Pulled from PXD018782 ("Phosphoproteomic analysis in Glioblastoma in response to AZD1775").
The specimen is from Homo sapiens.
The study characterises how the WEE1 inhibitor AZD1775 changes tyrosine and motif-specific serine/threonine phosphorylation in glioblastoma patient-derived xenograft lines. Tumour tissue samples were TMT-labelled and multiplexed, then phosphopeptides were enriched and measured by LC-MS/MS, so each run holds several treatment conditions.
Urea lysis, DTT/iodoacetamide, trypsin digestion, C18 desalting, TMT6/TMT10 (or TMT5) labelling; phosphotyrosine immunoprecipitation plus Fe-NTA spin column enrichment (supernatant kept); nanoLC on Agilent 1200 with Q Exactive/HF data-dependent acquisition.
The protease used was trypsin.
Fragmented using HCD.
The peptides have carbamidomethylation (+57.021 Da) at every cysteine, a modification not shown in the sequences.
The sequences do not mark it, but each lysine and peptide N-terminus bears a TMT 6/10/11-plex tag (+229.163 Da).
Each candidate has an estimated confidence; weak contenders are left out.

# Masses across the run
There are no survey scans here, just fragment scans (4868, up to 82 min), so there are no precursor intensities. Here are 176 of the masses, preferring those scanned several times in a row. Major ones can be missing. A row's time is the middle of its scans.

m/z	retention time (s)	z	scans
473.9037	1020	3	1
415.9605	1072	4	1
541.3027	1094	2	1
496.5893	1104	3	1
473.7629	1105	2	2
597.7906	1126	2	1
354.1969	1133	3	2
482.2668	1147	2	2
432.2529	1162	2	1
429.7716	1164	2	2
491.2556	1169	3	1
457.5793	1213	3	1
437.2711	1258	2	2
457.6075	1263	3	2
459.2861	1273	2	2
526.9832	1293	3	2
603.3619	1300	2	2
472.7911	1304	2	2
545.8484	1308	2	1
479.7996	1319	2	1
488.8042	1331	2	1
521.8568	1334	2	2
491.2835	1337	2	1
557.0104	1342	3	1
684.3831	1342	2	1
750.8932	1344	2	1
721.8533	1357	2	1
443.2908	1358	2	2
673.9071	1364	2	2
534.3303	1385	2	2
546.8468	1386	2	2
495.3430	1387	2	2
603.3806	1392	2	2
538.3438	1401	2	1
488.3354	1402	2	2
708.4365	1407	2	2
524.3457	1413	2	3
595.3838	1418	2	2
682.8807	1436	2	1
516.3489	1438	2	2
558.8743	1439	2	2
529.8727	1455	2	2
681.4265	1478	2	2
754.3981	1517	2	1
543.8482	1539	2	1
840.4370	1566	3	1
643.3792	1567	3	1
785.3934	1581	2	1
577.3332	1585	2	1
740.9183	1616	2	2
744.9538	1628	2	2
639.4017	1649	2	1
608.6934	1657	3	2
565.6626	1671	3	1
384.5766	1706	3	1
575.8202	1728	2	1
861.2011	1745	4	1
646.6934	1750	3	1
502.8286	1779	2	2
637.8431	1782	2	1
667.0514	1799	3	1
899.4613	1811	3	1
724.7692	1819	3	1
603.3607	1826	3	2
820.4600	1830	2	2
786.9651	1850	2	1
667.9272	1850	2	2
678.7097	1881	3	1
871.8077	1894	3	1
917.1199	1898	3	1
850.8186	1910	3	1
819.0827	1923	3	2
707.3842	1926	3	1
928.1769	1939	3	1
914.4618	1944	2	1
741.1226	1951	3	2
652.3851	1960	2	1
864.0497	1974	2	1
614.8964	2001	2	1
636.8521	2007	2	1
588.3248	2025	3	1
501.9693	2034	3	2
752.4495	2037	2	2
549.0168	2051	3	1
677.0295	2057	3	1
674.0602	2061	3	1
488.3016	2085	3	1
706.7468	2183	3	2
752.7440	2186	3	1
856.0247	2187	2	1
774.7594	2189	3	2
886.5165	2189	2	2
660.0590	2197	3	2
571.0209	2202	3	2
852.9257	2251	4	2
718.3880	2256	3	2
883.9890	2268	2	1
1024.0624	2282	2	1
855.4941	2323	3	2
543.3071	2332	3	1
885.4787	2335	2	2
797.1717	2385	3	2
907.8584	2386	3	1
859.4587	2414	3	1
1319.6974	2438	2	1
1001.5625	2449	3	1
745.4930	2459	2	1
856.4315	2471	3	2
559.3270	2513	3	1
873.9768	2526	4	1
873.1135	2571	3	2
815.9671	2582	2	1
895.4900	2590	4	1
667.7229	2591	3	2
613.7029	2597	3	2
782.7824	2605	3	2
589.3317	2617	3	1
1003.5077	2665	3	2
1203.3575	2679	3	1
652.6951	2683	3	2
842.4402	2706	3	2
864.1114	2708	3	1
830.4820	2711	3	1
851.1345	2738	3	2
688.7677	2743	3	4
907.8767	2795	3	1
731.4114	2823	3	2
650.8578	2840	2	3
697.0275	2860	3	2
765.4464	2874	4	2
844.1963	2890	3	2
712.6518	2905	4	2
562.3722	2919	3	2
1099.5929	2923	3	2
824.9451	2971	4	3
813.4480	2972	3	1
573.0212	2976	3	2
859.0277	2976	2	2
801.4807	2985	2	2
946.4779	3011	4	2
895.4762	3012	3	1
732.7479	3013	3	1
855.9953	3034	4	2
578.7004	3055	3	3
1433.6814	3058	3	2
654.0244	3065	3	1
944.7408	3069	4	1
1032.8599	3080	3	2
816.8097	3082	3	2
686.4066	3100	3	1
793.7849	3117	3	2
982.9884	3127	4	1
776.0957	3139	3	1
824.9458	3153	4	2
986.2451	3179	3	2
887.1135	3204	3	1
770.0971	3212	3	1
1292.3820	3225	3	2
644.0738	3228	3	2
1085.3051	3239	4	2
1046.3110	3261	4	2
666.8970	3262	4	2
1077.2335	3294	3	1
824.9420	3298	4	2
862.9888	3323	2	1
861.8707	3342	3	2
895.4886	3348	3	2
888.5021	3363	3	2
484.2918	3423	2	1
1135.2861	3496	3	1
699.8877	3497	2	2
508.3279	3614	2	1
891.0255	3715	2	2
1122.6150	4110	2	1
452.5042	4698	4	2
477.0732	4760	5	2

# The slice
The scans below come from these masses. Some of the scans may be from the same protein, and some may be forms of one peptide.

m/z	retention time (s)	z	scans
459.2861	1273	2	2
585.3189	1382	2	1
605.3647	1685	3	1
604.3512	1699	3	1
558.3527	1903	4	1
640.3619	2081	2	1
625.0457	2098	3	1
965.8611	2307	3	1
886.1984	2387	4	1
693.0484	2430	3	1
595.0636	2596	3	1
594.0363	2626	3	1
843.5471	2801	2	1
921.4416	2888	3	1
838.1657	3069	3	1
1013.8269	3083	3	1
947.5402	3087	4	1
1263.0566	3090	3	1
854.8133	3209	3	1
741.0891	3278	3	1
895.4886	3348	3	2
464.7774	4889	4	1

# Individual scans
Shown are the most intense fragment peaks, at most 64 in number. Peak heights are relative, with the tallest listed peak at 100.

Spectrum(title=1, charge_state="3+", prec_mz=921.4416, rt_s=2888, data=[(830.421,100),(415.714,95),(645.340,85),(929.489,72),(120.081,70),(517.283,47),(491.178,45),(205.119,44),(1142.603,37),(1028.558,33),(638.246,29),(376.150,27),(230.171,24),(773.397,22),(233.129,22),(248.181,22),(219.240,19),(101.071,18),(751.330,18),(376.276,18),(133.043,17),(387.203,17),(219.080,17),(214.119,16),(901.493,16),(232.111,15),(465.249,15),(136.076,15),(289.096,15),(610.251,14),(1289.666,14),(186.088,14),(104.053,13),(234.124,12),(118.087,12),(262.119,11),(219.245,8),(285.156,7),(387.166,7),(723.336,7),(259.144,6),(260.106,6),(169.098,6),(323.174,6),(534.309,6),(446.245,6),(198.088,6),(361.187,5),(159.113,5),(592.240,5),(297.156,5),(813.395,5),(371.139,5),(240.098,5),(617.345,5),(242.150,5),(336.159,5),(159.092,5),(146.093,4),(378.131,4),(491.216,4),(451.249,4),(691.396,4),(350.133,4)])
Proposed sequence: DTAQQGVVNFPYDDFIQCVMSV (confidence 99%)
Protein: Sorcin (SRI, P30626)
Ions assigned:
118.087,y1
205.119,y2
336.159,y3
446.245,b2
517.283,b3
645.340,b4
773.397,b5
830.421,b6
929.489,b7
1028.558,b8
1142.603,b9
1289.666,b10
813.395,b6-17
617.345,a4
901.493,a7
186.088,internal QG
214.119,internal VN
219.080,internal MS
232.111,internal CV-28
234.124,internal NF-28
242.150,internal IQ
260.106,internal CV
262.119,internal NF
285.156,internal QGV
289.096,internal QC
361.187,internal VNF
376.150,internal PYD
378.131,internal DDF
491.178,internal PYDD
491.216,internal DDFI
638.246,internal PYDDF
751.330,internal PYDDFI
101.071,Q immonium
104.053,M immonium
120.081,F immonium
133.043,C(cam) immonium
136.076,Y immonium
230.171,intact tag

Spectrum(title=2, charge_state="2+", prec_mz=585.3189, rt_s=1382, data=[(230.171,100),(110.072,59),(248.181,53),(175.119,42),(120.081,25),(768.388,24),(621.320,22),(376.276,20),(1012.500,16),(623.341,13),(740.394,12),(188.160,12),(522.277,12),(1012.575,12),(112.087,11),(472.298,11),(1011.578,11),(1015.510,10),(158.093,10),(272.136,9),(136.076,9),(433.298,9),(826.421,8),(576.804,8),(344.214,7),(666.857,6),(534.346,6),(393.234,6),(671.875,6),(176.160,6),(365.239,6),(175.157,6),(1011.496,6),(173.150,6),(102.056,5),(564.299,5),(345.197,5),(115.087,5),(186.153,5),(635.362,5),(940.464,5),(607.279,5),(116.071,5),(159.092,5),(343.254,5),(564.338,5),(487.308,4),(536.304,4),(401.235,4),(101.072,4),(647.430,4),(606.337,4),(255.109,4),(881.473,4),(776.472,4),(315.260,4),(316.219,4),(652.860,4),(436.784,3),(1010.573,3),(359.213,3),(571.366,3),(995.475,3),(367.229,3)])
Proposed sequence: NGYGFINR (confidence 99%)
Protein: Y-box-binding protein 1 (YBX1, P67809) (or a close relative)
Ions assigned:
175.119,y1
606.337,y5
826.421,y7
344.214,b1
401.235,b2
564.299,b3
621.320,b4
768.388,b5
881.473,b6
158.093,y1-17
272.136,y2-17
316.219,a1
536.304,a3
740.394,a5
576.804,precursor-17^2
112.087,R-17 immonium
120.081,F immonium
136.076,Y immonium
230.171,intact tag

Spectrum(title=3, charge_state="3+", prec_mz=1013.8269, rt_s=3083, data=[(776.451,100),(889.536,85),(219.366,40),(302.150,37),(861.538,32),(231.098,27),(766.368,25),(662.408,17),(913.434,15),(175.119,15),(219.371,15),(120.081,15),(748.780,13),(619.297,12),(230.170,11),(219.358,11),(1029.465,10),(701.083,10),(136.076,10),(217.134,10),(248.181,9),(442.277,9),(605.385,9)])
Proposed sequence: LYVGNIPFGITEEAM(ox)MDFFNAQMR (confidence 45%); else LYVGNIPFGITEEAMM(ox)DFFNAQMR (confidence 40%)
Localization is not certain.
Protein: Splicing factor U2AF 65 kDa subunit (U2AF2, P26368)
Ions assigned for the first candidate:
175.119,y1
619.297,y5
766.368,y6
913.434,y7
605.385,b3
662.408,b4
776.451,b5
889.536,b6
861.538,a6
231.098,internal TE
302.150,internal PFG
120.081,F immonium
136.076,Y immonium
230.170,intact tag

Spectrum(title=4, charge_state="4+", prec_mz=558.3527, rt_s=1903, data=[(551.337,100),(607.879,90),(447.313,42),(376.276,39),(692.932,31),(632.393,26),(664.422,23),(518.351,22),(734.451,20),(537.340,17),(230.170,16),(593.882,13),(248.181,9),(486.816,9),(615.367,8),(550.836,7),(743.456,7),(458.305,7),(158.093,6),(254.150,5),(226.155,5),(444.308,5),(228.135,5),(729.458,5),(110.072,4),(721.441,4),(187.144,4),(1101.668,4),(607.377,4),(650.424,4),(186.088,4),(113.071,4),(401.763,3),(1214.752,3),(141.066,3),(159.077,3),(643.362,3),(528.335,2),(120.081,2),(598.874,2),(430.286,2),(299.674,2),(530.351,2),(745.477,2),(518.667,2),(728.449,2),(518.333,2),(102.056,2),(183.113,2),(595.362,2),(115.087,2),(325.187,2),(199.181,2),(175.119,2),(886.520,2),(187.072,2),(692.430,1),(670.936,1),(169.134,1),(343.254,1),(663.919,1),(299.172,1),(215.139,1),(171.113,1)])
Proposed sequence: KQSLGELIGTLNAAK (confidence 99%)
Protein: Triosephosphate isomerase (TPI1, P60174)
Ions assigned:
376.276,y1
447.313,y2
518.351,y3
632.393,y4
745.477,y5
401.763,b3^2
458.305,b4^2
486.816,b5^2
1101.668,b6
551.337,b6^2
1214.752,b7
607.879,b7^2
664.422,b8^2
692.932,b9^2
743.456,b10^2
430.286,y2-17
615.367,y4-17
728.449,y5-17
886.520,y7-17
598.874,b7-18^2
734.451,b10-18^2
141.066,internal GT-18
158.093,internal NA-28
159.077,internal GT
171.113,internal LG
186.088,internal NA
187.072,internal GE
187.144,internal TL-28
215.139,internal TL
228.135,internal LN
299.172,internal LNA
102.056,E immonium
230.170,intact tag

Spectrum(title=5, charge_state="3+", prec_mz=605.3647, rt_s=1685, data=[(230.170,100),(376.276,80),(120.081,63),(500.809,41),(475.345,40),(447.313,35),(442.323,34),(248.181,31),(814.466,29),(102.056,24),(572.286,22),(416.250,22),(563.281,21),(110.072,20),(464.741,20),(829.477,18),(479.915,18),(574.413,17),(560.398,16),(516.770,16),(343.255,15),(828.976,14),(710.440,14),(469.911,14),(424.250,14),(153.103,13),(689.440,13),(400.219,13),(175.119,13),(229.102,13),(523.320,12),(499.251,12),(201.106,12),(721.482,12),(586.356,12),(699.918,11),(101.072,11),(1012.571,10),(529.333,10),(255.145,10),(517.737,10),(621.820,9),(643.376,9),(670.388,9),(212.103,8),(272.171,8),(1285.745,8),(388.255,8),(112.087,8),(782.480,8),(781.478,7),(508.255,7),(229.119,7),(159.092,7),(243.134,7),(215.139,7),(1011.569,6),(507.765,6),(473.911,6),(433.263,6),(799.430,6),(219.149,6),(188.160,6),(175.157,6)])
Proposed sequence: WIGLDLSNGKPR (confidence 99%)
Protein: T-complex protein 1 subunit alpha (TCP1, P17987)
Ions assigned:
175.119,y1
272.171,y2
500.809,y7^2
1285.745,y10
643.376,y10^2
699.918,y11^2
416.250,b1
529.333,b2
586.356,b3
814.466,b5
255.145,y2-17
388.255,a1
112.087,R-17 immonium
159.092,W immonium
230.170,intact tag

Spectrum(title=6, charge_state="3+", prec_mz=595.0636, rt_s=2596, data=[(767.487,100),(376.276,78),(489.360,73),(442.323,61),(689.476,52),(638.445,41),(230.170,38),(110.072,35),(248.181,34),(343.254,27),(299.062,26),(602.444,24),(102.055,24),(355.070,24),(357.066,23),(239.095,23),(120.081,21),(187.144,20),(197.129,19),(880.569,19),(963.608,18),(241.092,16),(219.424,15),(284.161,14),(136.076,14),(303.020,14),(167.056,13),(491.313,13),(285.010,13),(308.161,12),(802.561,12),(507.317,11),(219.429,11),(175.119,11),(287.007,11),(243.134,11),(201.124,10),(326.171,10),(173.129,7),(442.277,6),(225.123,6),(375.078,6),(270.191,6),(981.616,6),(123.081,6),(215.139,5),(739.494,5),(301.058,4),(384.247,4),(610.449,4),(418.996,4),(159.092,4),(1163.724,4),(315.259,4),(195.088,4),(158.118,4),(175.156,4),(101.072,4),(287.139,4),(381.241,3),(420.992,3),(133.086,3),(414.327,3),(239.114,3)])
Proposed sequence: IVPVEITISLLK (confidence 99%)
Protein: UMP-CMP kinase (CMPK1, P30085)
Ions assigned:
376.276,y1
489.360,y2
602.444,y3
689.476,y4
802.561,y5
343.254,b1
442.323,b2
638.445,b4
767.487,b5
880.569,b6
981.616,b7
963.608,b7-18
1163.724,b9-18
315.259,a1
414.327,a2
610.449,a4
739.494,a5
173.129,internal IS-28
187.144,internal IT-28
197.129,internal VP
201.124,internal IS
215.139,internal IT
225.123,internal EI-18
243.134,internal EI
308.161,internal PVE-18
326.171,internal PVE
102.055,E immonium
230.170,intact tag

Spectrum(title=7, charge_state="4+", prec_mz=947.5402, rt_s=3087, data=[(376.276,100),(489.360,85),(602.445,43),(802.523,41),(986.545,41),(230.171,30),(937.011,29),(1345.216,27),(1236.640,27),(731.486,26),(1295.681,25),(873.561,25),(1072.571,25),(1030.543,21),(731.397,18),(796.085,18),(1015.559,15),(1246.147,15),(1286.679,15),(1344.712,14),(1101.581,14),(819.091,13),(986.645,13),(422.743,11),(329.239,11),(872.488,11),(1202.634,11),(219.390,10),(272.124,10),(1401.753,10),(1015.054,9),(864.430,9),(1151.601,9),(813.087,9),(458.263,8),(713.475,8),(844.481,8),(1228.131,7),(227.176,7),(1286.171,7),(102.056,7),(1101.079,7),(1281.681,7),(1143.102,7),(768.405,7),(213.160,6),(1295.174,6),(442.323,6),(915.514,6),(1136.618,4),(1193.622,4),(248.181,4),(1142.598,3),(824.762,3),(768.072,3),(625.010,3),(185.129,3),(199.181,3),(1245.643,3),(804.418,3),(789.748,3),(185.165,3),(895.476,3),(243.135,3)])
Proposed sequence: VLCELADLQDKEVGDGTTSVVIIAAELLK (confidence 99%)
Protein: T-complex protein 1 subunit alpha (TCP1, P17987)
Ions assigned:
376.276,y1
489.360,y2
602.445,y3
731.486,y4
802.523,y5
873.561,y6
986.645,y7
329.239,b1
442.323,b2
731.397,b4
844.481,b5
915.514,b6
1030.543,b7
872.488,b11^2
937.011,b12^2
986.545,b13^2
1015.054,b14^2
1072.571,b15^2
1101.079,b16^2
1151.601,b17^2
1245.643,b19^2
1295.174,b20^2
1344.712,b21^2
713.475,y4-18
1142.598,b17-18^2
1193.622,b18-17^2
1236.640,b19-18^2
1286.171,b20-18^2
185.129,internal LA
185.165,internal VI-28
199.181,internal II-28
213.160,internal VI
227.176,internal II
243.135,internal EL
272.124,internal VGD
102.056,E immonium
230.171,intact tag
1015.559,b14^2+i
1101.581,b16^2+i
1143.102,b17-18^2+i
1286.679,b20-18^2+i
1345.216,b21^2+i

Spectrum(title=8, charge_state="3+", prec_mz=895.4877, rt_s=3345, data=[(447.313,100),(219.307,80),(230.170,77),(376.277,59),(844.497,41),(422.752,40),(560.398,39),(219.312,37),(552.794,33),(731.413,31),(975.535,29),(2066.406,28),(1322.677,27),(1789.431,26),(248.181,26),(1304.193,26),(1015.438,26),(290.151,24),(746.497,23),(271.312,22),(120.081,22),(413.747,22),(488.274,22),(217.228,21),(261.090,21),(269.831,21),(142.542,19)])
Proposed sequence: EIASTLMESEMMEILSVLAK at M+1 (confidence 90%)
Protein: Protein unc-45 homolog A (UNC45A, Q9H3U1)
Ions assigned:
376.277,y1
447.313,y2
560.398,y3
746.497,y5
731.413,b5
844.497,b6
975.535,b7
230.170,intact tag

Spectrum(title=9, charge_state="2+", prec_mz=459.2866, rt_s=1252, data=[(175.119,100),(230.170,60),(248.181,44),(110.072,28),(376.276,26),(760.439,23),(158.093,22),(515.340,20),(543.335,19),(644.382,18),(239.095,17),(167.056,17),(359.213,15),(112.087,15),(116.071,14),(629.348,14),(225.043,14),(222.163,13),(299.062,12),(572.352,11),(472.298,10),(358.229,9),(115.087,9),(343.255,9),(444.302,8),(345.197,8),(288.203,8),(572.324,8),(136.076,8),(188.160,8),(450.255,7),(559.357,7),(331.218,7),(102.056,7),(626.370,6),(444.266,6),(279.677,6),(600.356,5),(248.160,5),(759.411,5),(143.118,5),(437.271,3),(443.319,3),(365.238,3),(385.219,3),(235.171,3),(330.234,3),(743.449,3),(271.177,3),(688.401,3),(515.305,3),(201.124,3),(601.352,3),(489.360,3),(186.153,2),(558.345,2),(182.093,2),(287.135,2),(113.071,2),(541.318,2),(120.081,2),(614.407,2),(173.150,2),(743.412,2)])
Proposed sequence: unidentified

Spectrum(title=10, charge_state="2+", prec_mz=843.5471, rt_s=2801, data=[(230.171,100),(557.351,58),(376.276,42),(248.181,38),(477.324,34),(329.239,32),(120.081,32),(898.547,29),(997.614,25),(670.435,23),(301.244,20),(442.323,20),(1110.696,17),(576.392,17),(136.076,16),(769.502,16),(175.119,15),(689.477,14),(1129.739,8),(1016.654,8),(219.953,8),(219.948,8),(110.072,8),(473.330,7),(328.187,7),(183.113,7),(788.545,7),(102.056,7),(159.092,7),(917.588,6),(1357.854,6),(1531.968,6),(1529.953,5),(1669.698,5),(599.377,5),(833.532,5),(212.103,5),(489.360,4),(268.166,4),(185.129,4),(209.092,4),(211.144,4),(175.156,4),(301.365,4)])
Proposed sequence: VLDLVEVLVTK (confidence 99%)
Protein: Myb-binding protein 1A (MYBBP1A, Q9BQG0)
Ions assigned:
376.276,y1
477.324,y2
576.392,y3
689.477,y4
788.545,y5
917.588,y6
1016.654,y7
1129.739,y8
1357.854,y10
329.239,b1
442.323,b2
557.351,b3
670.435,b4
769.502,b5
898.547,b6
997.614,b7
1110.696,b8
301.244,a1
328.187,internal DLV
102.056,E immonium
230.171,intact tag

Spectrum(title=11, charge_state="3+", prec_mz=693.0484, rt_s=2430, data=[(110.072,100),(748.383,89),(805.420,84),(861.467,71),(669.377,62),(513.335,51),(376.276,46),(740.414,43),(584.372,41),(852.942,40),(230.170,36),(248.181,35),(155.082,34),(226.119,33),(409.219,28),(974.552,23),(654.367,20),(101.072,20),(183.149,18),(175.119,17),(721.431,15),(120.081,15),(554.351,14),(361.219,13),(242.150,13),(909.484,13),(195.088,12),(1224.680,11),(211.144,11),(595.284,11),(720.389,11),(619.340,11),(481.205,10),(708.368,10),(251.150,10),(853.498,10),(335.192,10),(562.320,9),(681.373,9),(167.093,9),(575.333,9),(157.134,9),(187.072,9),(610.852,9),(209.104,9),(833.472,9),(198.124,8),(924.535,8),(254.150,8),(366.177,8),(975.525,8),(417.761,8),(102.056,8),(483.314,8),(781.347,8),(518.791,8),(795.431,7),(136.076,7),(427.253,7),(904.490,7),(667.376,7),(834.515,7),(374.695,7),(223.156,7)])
Proposed sequence: QGFGELLQAVPLADSFR (confidence 99%)
Protein: DNA repair nuclease/redox regulator APEX1 (APEX1, P27695)
Ions assigned:
175.119,y1
409.219,y3
595.284,y5
708.368,y6
805.420,y7
904.490,y8
975.525,y9
562.320,b3
619.340,b4
748.383,b5
861.467,b6
974.552,b7
720.389,a5
833.472,a6
101.072,Q immonium
102.056,E immonium
120.081,F immonium
230.170,intact tag

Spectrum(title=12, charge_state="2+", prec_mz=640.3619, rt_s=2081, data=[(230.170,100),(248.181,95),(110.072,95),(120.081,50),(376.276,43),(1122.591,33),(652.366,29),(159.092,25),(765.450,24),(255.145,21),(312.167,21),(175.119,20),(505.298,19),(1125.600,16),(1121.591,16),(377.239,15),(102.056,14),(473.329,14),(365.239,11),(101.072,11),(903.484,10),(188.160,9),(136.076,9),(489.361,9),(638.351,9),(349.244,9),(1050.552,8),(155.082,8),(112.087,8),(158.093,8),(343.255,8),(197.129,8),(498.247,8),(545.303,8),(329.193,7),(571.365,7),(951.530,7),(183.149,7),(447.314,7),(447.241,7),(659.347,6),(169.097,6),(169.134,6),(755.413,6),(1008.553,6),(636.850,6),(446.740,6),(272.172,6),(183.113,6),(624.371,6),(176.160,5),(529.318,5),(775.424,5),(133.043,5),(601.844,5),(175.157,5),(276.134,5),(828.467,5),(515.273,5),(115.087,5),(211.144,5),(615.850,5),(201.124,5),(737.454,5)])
Proposed sequence: FQFLWGPR (confidence 99%)
Protein: Melanoma-associated antigen B2 (MAGEB2, O15479)
Ions assigned:
175.119,y1
272.172,y2
329.193,y3
515.273,y4
775.424,y6
903.484,y7
377.239,b1
505.298,b2
652.366,b3
765.450,b4
951.530,b5
1008.553,b6
158.093,y1-17
255.145,y2-17
312.167,y3-17
498.247,y4-17
349.244,a1
624.371,a3
737.454,a4
447.241,internal FLW
101.072,Q immonium
112.087,R-17 immonium
120.081,F immonium
159.092,W immonium
230.170,intact tag

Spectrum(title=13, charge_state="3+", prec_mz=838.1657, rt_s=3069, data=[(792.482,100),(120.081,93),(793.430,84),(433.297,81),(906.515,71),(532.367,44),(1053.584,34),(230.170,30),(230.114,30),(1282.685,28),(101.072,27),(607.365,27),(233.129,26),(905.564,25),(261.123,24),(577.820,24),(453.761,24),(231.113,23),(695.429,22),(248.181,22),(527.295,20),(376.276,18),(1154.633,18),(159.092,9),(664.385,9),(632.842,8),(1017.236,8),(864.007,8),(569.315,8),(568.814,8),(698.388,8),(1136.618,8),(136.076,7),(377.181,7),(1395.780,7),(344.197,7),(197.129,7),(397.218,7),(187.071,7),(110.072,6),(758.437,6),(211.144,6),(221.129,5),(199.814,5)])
Proposed sequence: TYIGEIFTQILVLPYVGK (confidence 99%)
Protein: Serpin B6 (SERPINB6, P35237)
Ions assigned:
376.276,y1
433.297,y2
532.367,y3
695.429,y4
792.482,y5
905.564,y6
607.365,b3
664.385,b4
793.430,b5
906.515,b6
1053.584,b7
1154.633,b8
1282.685,b9
1395.780,b10
1136.618,b8-18
187.071,internal GE
211.144,internal LP
230.114,internal TQ
233.129,internal PY-28
261.123,internal PY
377.181,internal FTQ
101.072,Q immonium
120.081,F immonium
136.076,Y immonium
230.170,intact tag

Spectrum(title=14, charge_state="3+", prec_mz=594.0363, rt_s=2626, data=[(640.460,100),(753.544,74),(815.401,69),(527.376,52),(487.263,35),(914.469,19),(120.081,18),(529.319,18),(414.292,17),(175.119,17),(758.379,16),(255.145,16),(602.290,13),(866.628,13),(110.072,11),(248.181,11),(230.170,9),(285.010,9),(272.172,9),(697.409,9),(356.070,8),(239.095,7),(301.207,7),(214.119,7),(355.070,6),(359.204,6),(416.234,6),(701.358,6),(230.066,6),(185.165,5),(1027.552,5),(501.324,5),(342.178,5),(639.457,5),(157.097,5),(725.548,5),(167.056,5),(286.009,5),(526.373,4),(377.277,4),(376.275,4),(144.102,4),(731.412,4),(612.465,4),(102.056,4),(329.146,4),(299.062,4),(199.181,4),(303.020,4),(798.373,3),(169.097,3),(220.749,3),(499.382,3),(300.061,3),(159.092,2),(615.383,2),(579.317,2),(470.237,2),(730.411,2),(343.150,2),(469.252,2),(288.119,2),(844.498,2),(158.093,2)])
Proposed sequence: ALLLLLVGGVDQSPR (confidence 99%)
Protein: DNA replication licensing factor MCM7 (MCM7, P33993)
Ions assigned:
175.119,y1
272.172,y2
359.204,y3
487.263,y4
602.290,y5
701.358,y6
758.379,y7
815.401,y8
914.469,y9
1027.552,y10
301.207,b1
414.292,b2
527.376,b3
640.460,b4
753.544,b5
866.628,b6
158.093,y1-17
255.145,y2-17
342.178,y3-17
469.252,y4-18
470.237,y4-17
798.373,y8-17
499.382,a3
612.465,a4
725.548,a5
157.097,internal VG
214.119,internal VGG
329.146,internal GGVD
230.170,intact tag

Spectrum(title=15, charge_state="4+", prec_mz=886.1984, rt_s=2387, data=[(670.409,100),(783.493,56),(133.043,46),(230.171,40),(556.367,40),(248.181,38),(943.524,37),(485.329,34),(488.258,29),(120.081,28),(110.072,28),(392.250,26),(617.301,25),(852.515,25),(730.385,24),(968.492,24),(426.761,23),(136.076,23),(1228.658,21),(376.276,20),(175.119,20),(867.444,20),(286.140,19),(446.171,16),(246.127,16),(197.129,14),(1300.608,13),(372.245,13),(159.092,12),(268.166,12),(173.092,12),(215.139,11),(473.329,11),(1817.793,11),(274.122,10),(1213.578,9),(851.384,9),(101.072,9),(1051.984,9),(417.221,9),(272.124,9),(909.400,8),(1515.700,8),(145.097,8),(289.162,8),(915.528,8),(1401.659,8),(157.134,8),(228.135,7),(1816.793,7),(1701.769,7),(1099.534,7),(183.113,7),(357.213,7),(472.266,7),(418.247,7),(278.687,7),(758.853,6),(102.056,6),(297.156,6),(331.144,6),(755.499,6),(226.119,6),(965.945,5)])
Proposed sequence: AALANLCIGDVITAIDGENTSNMTHLEAQNR (confidence 99%)
Protein: PDZ and LIM domain protein 1 (PDLIM1, O00151)
Ions assigned:
175.119,y1
289.162,y2
417.221,y3
488.258,y4
617.301,y5
730.385,y6
867.444,y7
968.492,y8
1099.534,y9
1213.578,y10
1300.608,y11
1401.659,y12
1515.700,y13
1701.769,y15
851.384,y15^2
1816.793,y16
372.245,b2
485.329,b3
556.367,b4
670.409,b5
783.493,b6
943.524,b7
1228.658,b10
755.499,a6
915.528,a7
145.097,internal TA-28
173.092,internal TA
197.129,internal IT-18
215.139,internal IT
228.135,internal NL
246.127,internal LC-28
272.124,internal GDV
274.122,internal LC
286.140,internal IGD
331.144,internal CIG
446.171,internal CIGD
101.072,Q immonium
102.056,E immonium
110.072,H immonium
133.043,C(cam) immonium
230.171,intact tag
1817.793,y16+i

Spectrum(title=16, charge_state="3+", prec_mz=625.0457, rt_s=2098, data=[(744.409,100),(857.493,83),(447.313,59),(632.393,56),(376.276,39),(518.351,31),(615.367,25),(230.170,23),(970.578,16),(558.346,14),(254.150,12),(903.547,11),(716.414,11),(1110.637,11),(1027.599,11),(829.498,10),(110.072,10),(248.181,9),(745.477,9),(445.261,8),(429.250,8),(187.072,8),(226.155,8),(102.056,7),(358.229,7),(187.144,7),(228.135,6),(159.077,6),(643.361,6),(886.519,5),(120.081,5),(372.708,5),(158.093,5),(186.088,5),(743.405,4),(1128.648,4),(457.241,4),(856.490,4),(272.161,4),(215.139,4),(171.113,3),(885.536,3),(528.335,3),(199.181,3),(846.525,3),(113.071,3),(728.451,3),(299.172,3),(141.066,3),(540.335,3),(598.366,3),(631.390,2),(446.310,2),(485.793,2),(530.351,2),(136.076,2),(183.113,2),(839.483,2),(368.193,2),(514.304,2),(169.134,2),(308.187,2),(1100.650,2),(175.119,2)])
Relative to scan 4, the neutral mass is about 357.27 Da lighter. Shared peaks include scan 4's y1, y2, y3, y4 and y5. Shifted by that mass: scan 4's b6 to 744.409 (b5 here), b7 to 857.493 (b6 here).
Proposed sequence: QSLGELIGTLNAAK (confidence 99%)
Protein: Triosephosphate isomerase (TPI1, P60174)
Ions assigned:
376.276,y1
447.313,y2
518.351,y3
632.393,y4
745.477,y5
846.525,y6
903.547,y7
358.229,b1
445.261,b2
558.346,b3
615.367,b4
744.409,b5
857.493,b6
970.578,b7
1027.599,b8
1128.648,b9
308.187,y4-17^2
728.451,y5-17
829.498,y6-17
885.536,y7-18
886.519,y7-17
540.335,b3-18
839.483,b6-18
1110.637,b9-18
530.351,a3
716.414,a5
1100.650,a9
141.066,internal GT-18
158.093,internal NA-28
159.077,internal GT
171.113,internal LG
186.088,internal NA
187.072,internal GE
187.144,internal TL-28
215.139,internal TL
228.135,internal LN
254.150,internal IGT-18
272.161,internal IGT
299.172,internal LNA
102.056,E immonium
230.170,intact tag

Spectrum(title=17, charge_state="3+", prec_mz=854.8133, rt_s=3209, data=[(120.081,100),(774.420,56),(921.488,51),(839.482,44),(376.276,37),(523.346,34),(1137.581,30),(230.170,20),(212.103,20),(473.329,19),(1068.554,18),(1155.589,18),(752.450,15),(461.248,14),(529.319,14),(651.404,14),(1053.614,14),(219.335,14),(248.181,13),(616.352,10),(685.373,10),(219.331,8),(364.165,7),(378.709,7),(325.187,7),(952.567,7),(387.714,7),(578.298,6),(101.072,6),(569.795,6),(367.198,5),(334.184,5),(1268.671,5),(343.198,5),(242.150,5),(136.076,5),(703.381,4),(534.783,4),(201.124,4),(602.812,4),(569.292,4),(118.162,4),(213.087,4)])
Proposed sequence: EAVSSAFFSLLQTLSTQFK (confidence 99%)
Protein: Myb-binding protein 1A (MYBBP1A, Q9BQG0)
Ions assigned:
376.276,y1
523.346,y2
651.404,y3
752.450,y4
839.482,y5
952.567,y6
1053.614,y7
529.319,b3
616.352,b4
703.381,b5
774.420,b6
921.488,b7
1068.554,b8
1155.589,b9
1268.671,b10
685.373,b5-18
1137.581,b9-18
201.124,internal SL
242.150,internal LQ
325.187,internal LQT-18
343.198,internal LQT
101.072,Q immonium
120.081,F immonium
230.170,intact tag

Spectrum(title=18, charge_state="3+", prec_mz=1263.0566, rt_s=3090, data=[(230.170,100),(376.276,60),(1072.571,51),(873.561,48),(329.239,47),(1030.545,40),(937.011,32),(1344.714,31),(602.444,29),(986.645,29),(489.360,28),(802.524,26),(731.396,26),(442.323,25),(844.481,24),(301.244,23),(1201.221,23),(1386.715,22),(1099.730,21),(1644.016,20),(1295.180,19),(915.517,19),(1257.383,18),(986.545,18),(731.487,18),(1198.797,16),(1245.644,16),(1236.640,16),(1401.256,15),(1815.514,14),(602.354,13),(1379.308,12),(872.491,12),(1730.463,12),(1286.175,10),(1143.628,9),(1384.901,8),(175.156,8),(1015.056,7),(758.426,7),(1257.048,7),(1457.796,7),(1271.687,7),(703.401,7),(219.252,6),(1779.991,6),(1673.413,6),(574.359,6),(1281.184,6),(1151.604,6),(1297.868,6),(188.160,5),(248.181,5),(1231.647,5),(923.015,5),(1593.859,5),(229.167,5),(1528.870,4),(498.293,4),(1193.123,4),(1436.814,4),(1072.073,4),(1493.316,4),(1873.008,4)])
Same neutral mass as scan 7, at another charge and at about the same time. Recurring here: scan 7's b21^2, y1, y2, y3, y4, y5, y6 and y7.
Proposed sequence: VLCELADLQDKEVGDGTTSVVIIAAELLK (confidence 99%)
Protein: T-complex protein 1 subunit alpha (TCP1, P17987)
Ions assigned:
376.276,y1
489.360,y2
602.444,y3
731.487,y4
802.524,y5
873.561,y6
986.645,y7
1099.730,y8
1198.797,y9
1297.868,y10
1384.901,y11
1644.016,y14
1201.221,y19^2
1379.308,y22^2
1436.814,y23^2
1528.870,y25^2
1673.413,y27^2
329.239,b1
442.323,b2
602.354,b3
731.396,b4
844.481,b5
915.517,b6
1030.545,b7
1143.628,b8
1271.687,b9
1386.715,b10
872.491,b11^2
1873.008,b12
937.011,b12^2
986.545,b13^2
1015.056,b14^2
1072.571,b15^2
1151.604,b17^2
1245.644,b19^2
1295.180,b20^2
1344.714,b21^2
1401.256,b22^2
1457.796,b23^2
1493.316,b24^2
1193.123,b18-18^2
1236.640,b19-18^2
1286.175,b20-18^2
301.244,a1
574.359,a3
703.401,a4
1257.048,precursor-18^3
1257.383,precursor-17^3
230.170,intact tag

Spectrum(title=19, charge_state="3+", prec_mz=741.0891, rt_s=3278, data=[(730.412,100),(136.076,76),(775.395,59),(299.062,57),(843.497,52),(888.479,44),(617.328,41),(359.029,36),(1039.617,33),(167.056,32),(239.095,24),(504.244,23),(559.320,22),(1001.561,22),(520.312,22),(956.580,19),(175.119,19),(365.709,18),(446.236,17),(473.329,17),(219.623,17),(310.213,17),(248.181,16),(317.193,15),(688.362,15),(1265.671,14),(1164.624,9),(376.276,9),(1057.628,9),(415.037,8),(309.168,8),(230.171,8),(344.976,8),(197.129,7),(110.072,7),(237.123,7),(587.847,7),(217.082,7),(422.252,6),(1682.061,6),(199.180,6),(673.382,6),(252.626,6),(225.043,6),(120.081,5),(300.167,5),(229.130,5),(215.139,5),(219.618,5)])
Proposed sequence: NCLLLLTYLISELEAAR (confidence 99%)
Protein: Protein FAM98A (FAM98A, Q8NCA5)
Ions assigned:
175.119,y1
317.193,y3
446.236,y4
559.320,y5
688.362,y6
775.395,y7
888.479,y8
1001.561,y9
1164.624,y10
1265.671,y11
504.244,b2
617.328,b3
730.412,b4
843.497,b5
956.580,b6
1057.628,b7
229.130,y2-17
300.167,y3-17
1039.617,b7-18
197.129,internal LT-18
215.139,internal LT
217.082,internal SE
136.076,Y immonium
230.171,intact tag

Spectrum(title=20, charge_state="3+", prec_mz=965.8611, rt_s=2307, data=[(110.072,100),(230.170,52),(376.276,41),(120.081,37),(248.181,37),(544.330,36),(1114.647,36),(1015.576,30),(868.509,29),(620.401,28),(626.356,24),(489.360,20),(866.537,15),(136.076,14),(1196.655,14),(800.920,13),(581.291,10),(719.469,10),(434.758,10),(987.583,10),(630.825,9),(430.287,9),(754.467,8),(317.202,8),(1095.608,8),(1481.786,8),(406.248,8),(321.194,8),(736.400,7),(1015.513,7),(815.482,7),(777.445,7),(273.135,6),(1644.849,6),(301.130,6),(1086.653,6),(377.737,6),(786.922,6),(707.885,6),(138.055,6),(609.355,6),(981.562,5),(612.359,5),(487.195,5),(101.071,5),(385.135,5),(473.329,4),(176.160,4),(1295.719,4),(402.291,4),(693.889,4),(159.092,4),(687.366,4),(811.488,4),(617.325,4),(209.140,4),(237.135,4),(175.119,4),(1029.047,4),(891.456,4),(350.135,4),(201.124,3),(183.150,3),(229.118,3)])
Proposed sequence: SINPLGGFVHYGEVTNDFVMLK (confidence 99%)
Protein: Large ribosomal subunit protein uL3 (RPL3, P39023)
Ions assigned:
376.276,y1
489.360,y2
620.401,y3
719.469,y4
866.537,y5
981.562,y6
1095.608,y7
1196.655,y8
1295.719,y9
1481.786,y11
1644.849,y12
891.456,y13^2
317.202,b1
430.287,b2
544.330,b3
754.467,b5
811.488,b6
868.509,b7
1015.576,b8
1114.647,b9
626.356,b10^2
707.885,b11^2
736.400,b12^2
800.920,b13^2
1015.513,b17^2
402.291,a2
987.583,a8
1086.653,a9
201.124,internal VT
209.140,internal VH-28
229.118,internal EV
237.135,internal VH
273.135,internal HY-28
301.130,internal HY
350.135,internal YGE
487.195,internal HYGE
110.072,H immonium
120.081,F immonium
136.076,Y immonium
230.170,intact tag

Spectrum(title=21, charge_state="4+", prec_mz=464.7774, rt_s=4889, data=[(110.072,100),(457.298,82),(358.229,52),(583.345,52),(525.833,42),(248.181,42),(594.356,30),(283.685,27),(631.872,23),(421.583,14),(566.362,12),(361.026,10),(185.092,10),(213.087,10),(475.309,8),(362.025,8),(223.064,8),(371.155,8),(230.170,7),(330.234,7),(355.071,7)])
Proposed sequence: none found

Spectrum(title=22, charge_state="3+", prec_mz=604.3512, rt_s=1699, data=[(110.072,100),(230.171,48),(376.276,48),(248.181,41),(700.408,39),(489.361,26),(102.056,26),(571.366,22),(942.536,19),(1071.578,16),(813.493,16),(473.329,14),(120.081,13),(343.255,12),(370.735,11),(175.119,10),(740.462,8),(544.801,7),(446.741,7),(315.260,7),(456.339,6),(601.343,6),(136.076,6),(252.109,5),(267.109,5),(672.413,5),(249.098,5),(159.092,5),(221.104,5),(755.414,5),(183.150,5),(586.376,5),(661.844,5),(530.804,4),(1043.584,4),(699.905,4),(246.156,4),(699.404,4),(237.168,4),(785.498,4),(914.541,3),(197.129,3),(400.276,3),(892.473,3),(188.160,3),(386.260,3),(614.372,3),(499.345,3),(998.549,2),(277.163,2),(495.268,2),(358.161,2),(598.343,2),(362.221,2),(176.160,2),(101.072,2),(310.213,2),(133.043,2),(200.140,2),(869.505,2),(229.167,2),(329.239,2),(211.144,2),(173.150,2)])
Proposed sequence: ILDEIEEHNIK (confidence 99%)
Protein: Septin-2 (SEPTIN2, Q15019)
Ions assigned:
376.276,y1
489.361,y2
740.462,y4
370.735,y4^2
869.505,y5
998.549,y6
343.255,b1
456.339,b2
571.366,b3
700.408,b4
813.493,b5
942.536,b6
1071.578,b7
661.844,b9^2
586.376,y3-17
362.221,y4-17^2
315.260,a1
672.413,a4
785.498,a5
914.541,a6
1043.584,a7
598.343,precursor-18^3
249.098,internal EH-18
252.109,internal HN
267.109,internal EH
358.161,internal LDE
102.056,E immonium
110.072,H immonium
230.171,intact tag

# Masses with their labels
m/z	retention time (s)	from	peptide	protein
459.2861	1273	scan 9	unlabelled	-
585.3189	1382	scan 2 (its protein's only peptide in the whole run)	NGYGFINR	YBX1 (or a close relative) (rests on one peptide)
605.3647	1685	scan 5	WIGLDLSNGKPR	TCP1
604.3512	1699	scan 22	ILDEIEEHNIK	SEPTIN2
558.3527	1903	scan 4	KQSLGELIGTLNAAK	TPI1
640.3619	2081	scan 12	FQFLWGPR	MAGEB2
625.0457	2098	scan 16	QSLGELIGTLNAAK	TPI1
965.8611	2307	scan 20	SINPLGGFVHYGEVTNDFVMLK	RPL3
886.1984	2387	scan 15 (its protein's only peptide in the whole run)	AALANLCIGDVITAIDGENTSNMTHLEAQNR	PDLIM1 (rests on one peptide)
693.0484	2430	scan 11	QGFGELLQAVPLADSFR	APEX1
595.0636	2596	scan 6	IVPVEITISLLK	CMPK1
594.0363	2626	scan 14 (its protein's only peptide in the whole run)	ALLLLLVGGVDQSPR	MCM7 (rests on one peptide)
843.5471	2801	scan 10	VLDLVEVLVTK	MYBBP1A
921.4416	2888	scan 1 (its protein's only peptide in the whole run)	DTAQQGVVNFPYDDFIQCVMSV	SRI (rests on one peptide)
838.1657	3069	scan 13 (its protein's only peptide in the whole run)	TYIGEIFTQILVLPYVGK	SERPINB6 (rests on one peptide)
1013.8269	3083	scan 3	LYVGNIPFGITEEAM(ox)MDFFNAQMR (site uncertain)	U2AF2
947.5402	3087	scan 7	VLCELADLQDKEVGDGTTSVVIIAAELLK	TCP1
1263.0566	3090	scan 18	VLCELADLQDKEVGDGTTSVVIIAAELLK	TCP1
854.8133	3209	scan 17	EAVSSAFFSLLQTLSTQFK	MYBBP1A
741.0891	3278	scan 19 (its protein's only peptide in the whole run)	NCLLLLTYLISELEAAR	FAM98A (rests on one peptide)
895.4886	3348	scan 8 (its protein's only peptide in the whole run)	EIASTLMESEMMEILSVLAK at M+1	UNC45A (rests on one peptide)
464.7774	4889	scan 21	unlabelled	-

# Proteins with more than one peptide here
- Scans 4 and 16: 2 peptides of Triosephosphate isomerase (TPI1, P60174). These scans cover residues 19-33 of its 249 residues.
- Scans 5, 7 and 18: 2 peptides of T-complex protein 1 subunit alpha (TCP1, P17987). These scans cover residues 74-102 and 485-496 of its 556 residues.
- Scans 10 and 17: 2 peptides of Myb-binding protein 1A (MYBBP1A, Q9BQG0). These scans cover residues 511-529 and 828-838 of its 1328 residues.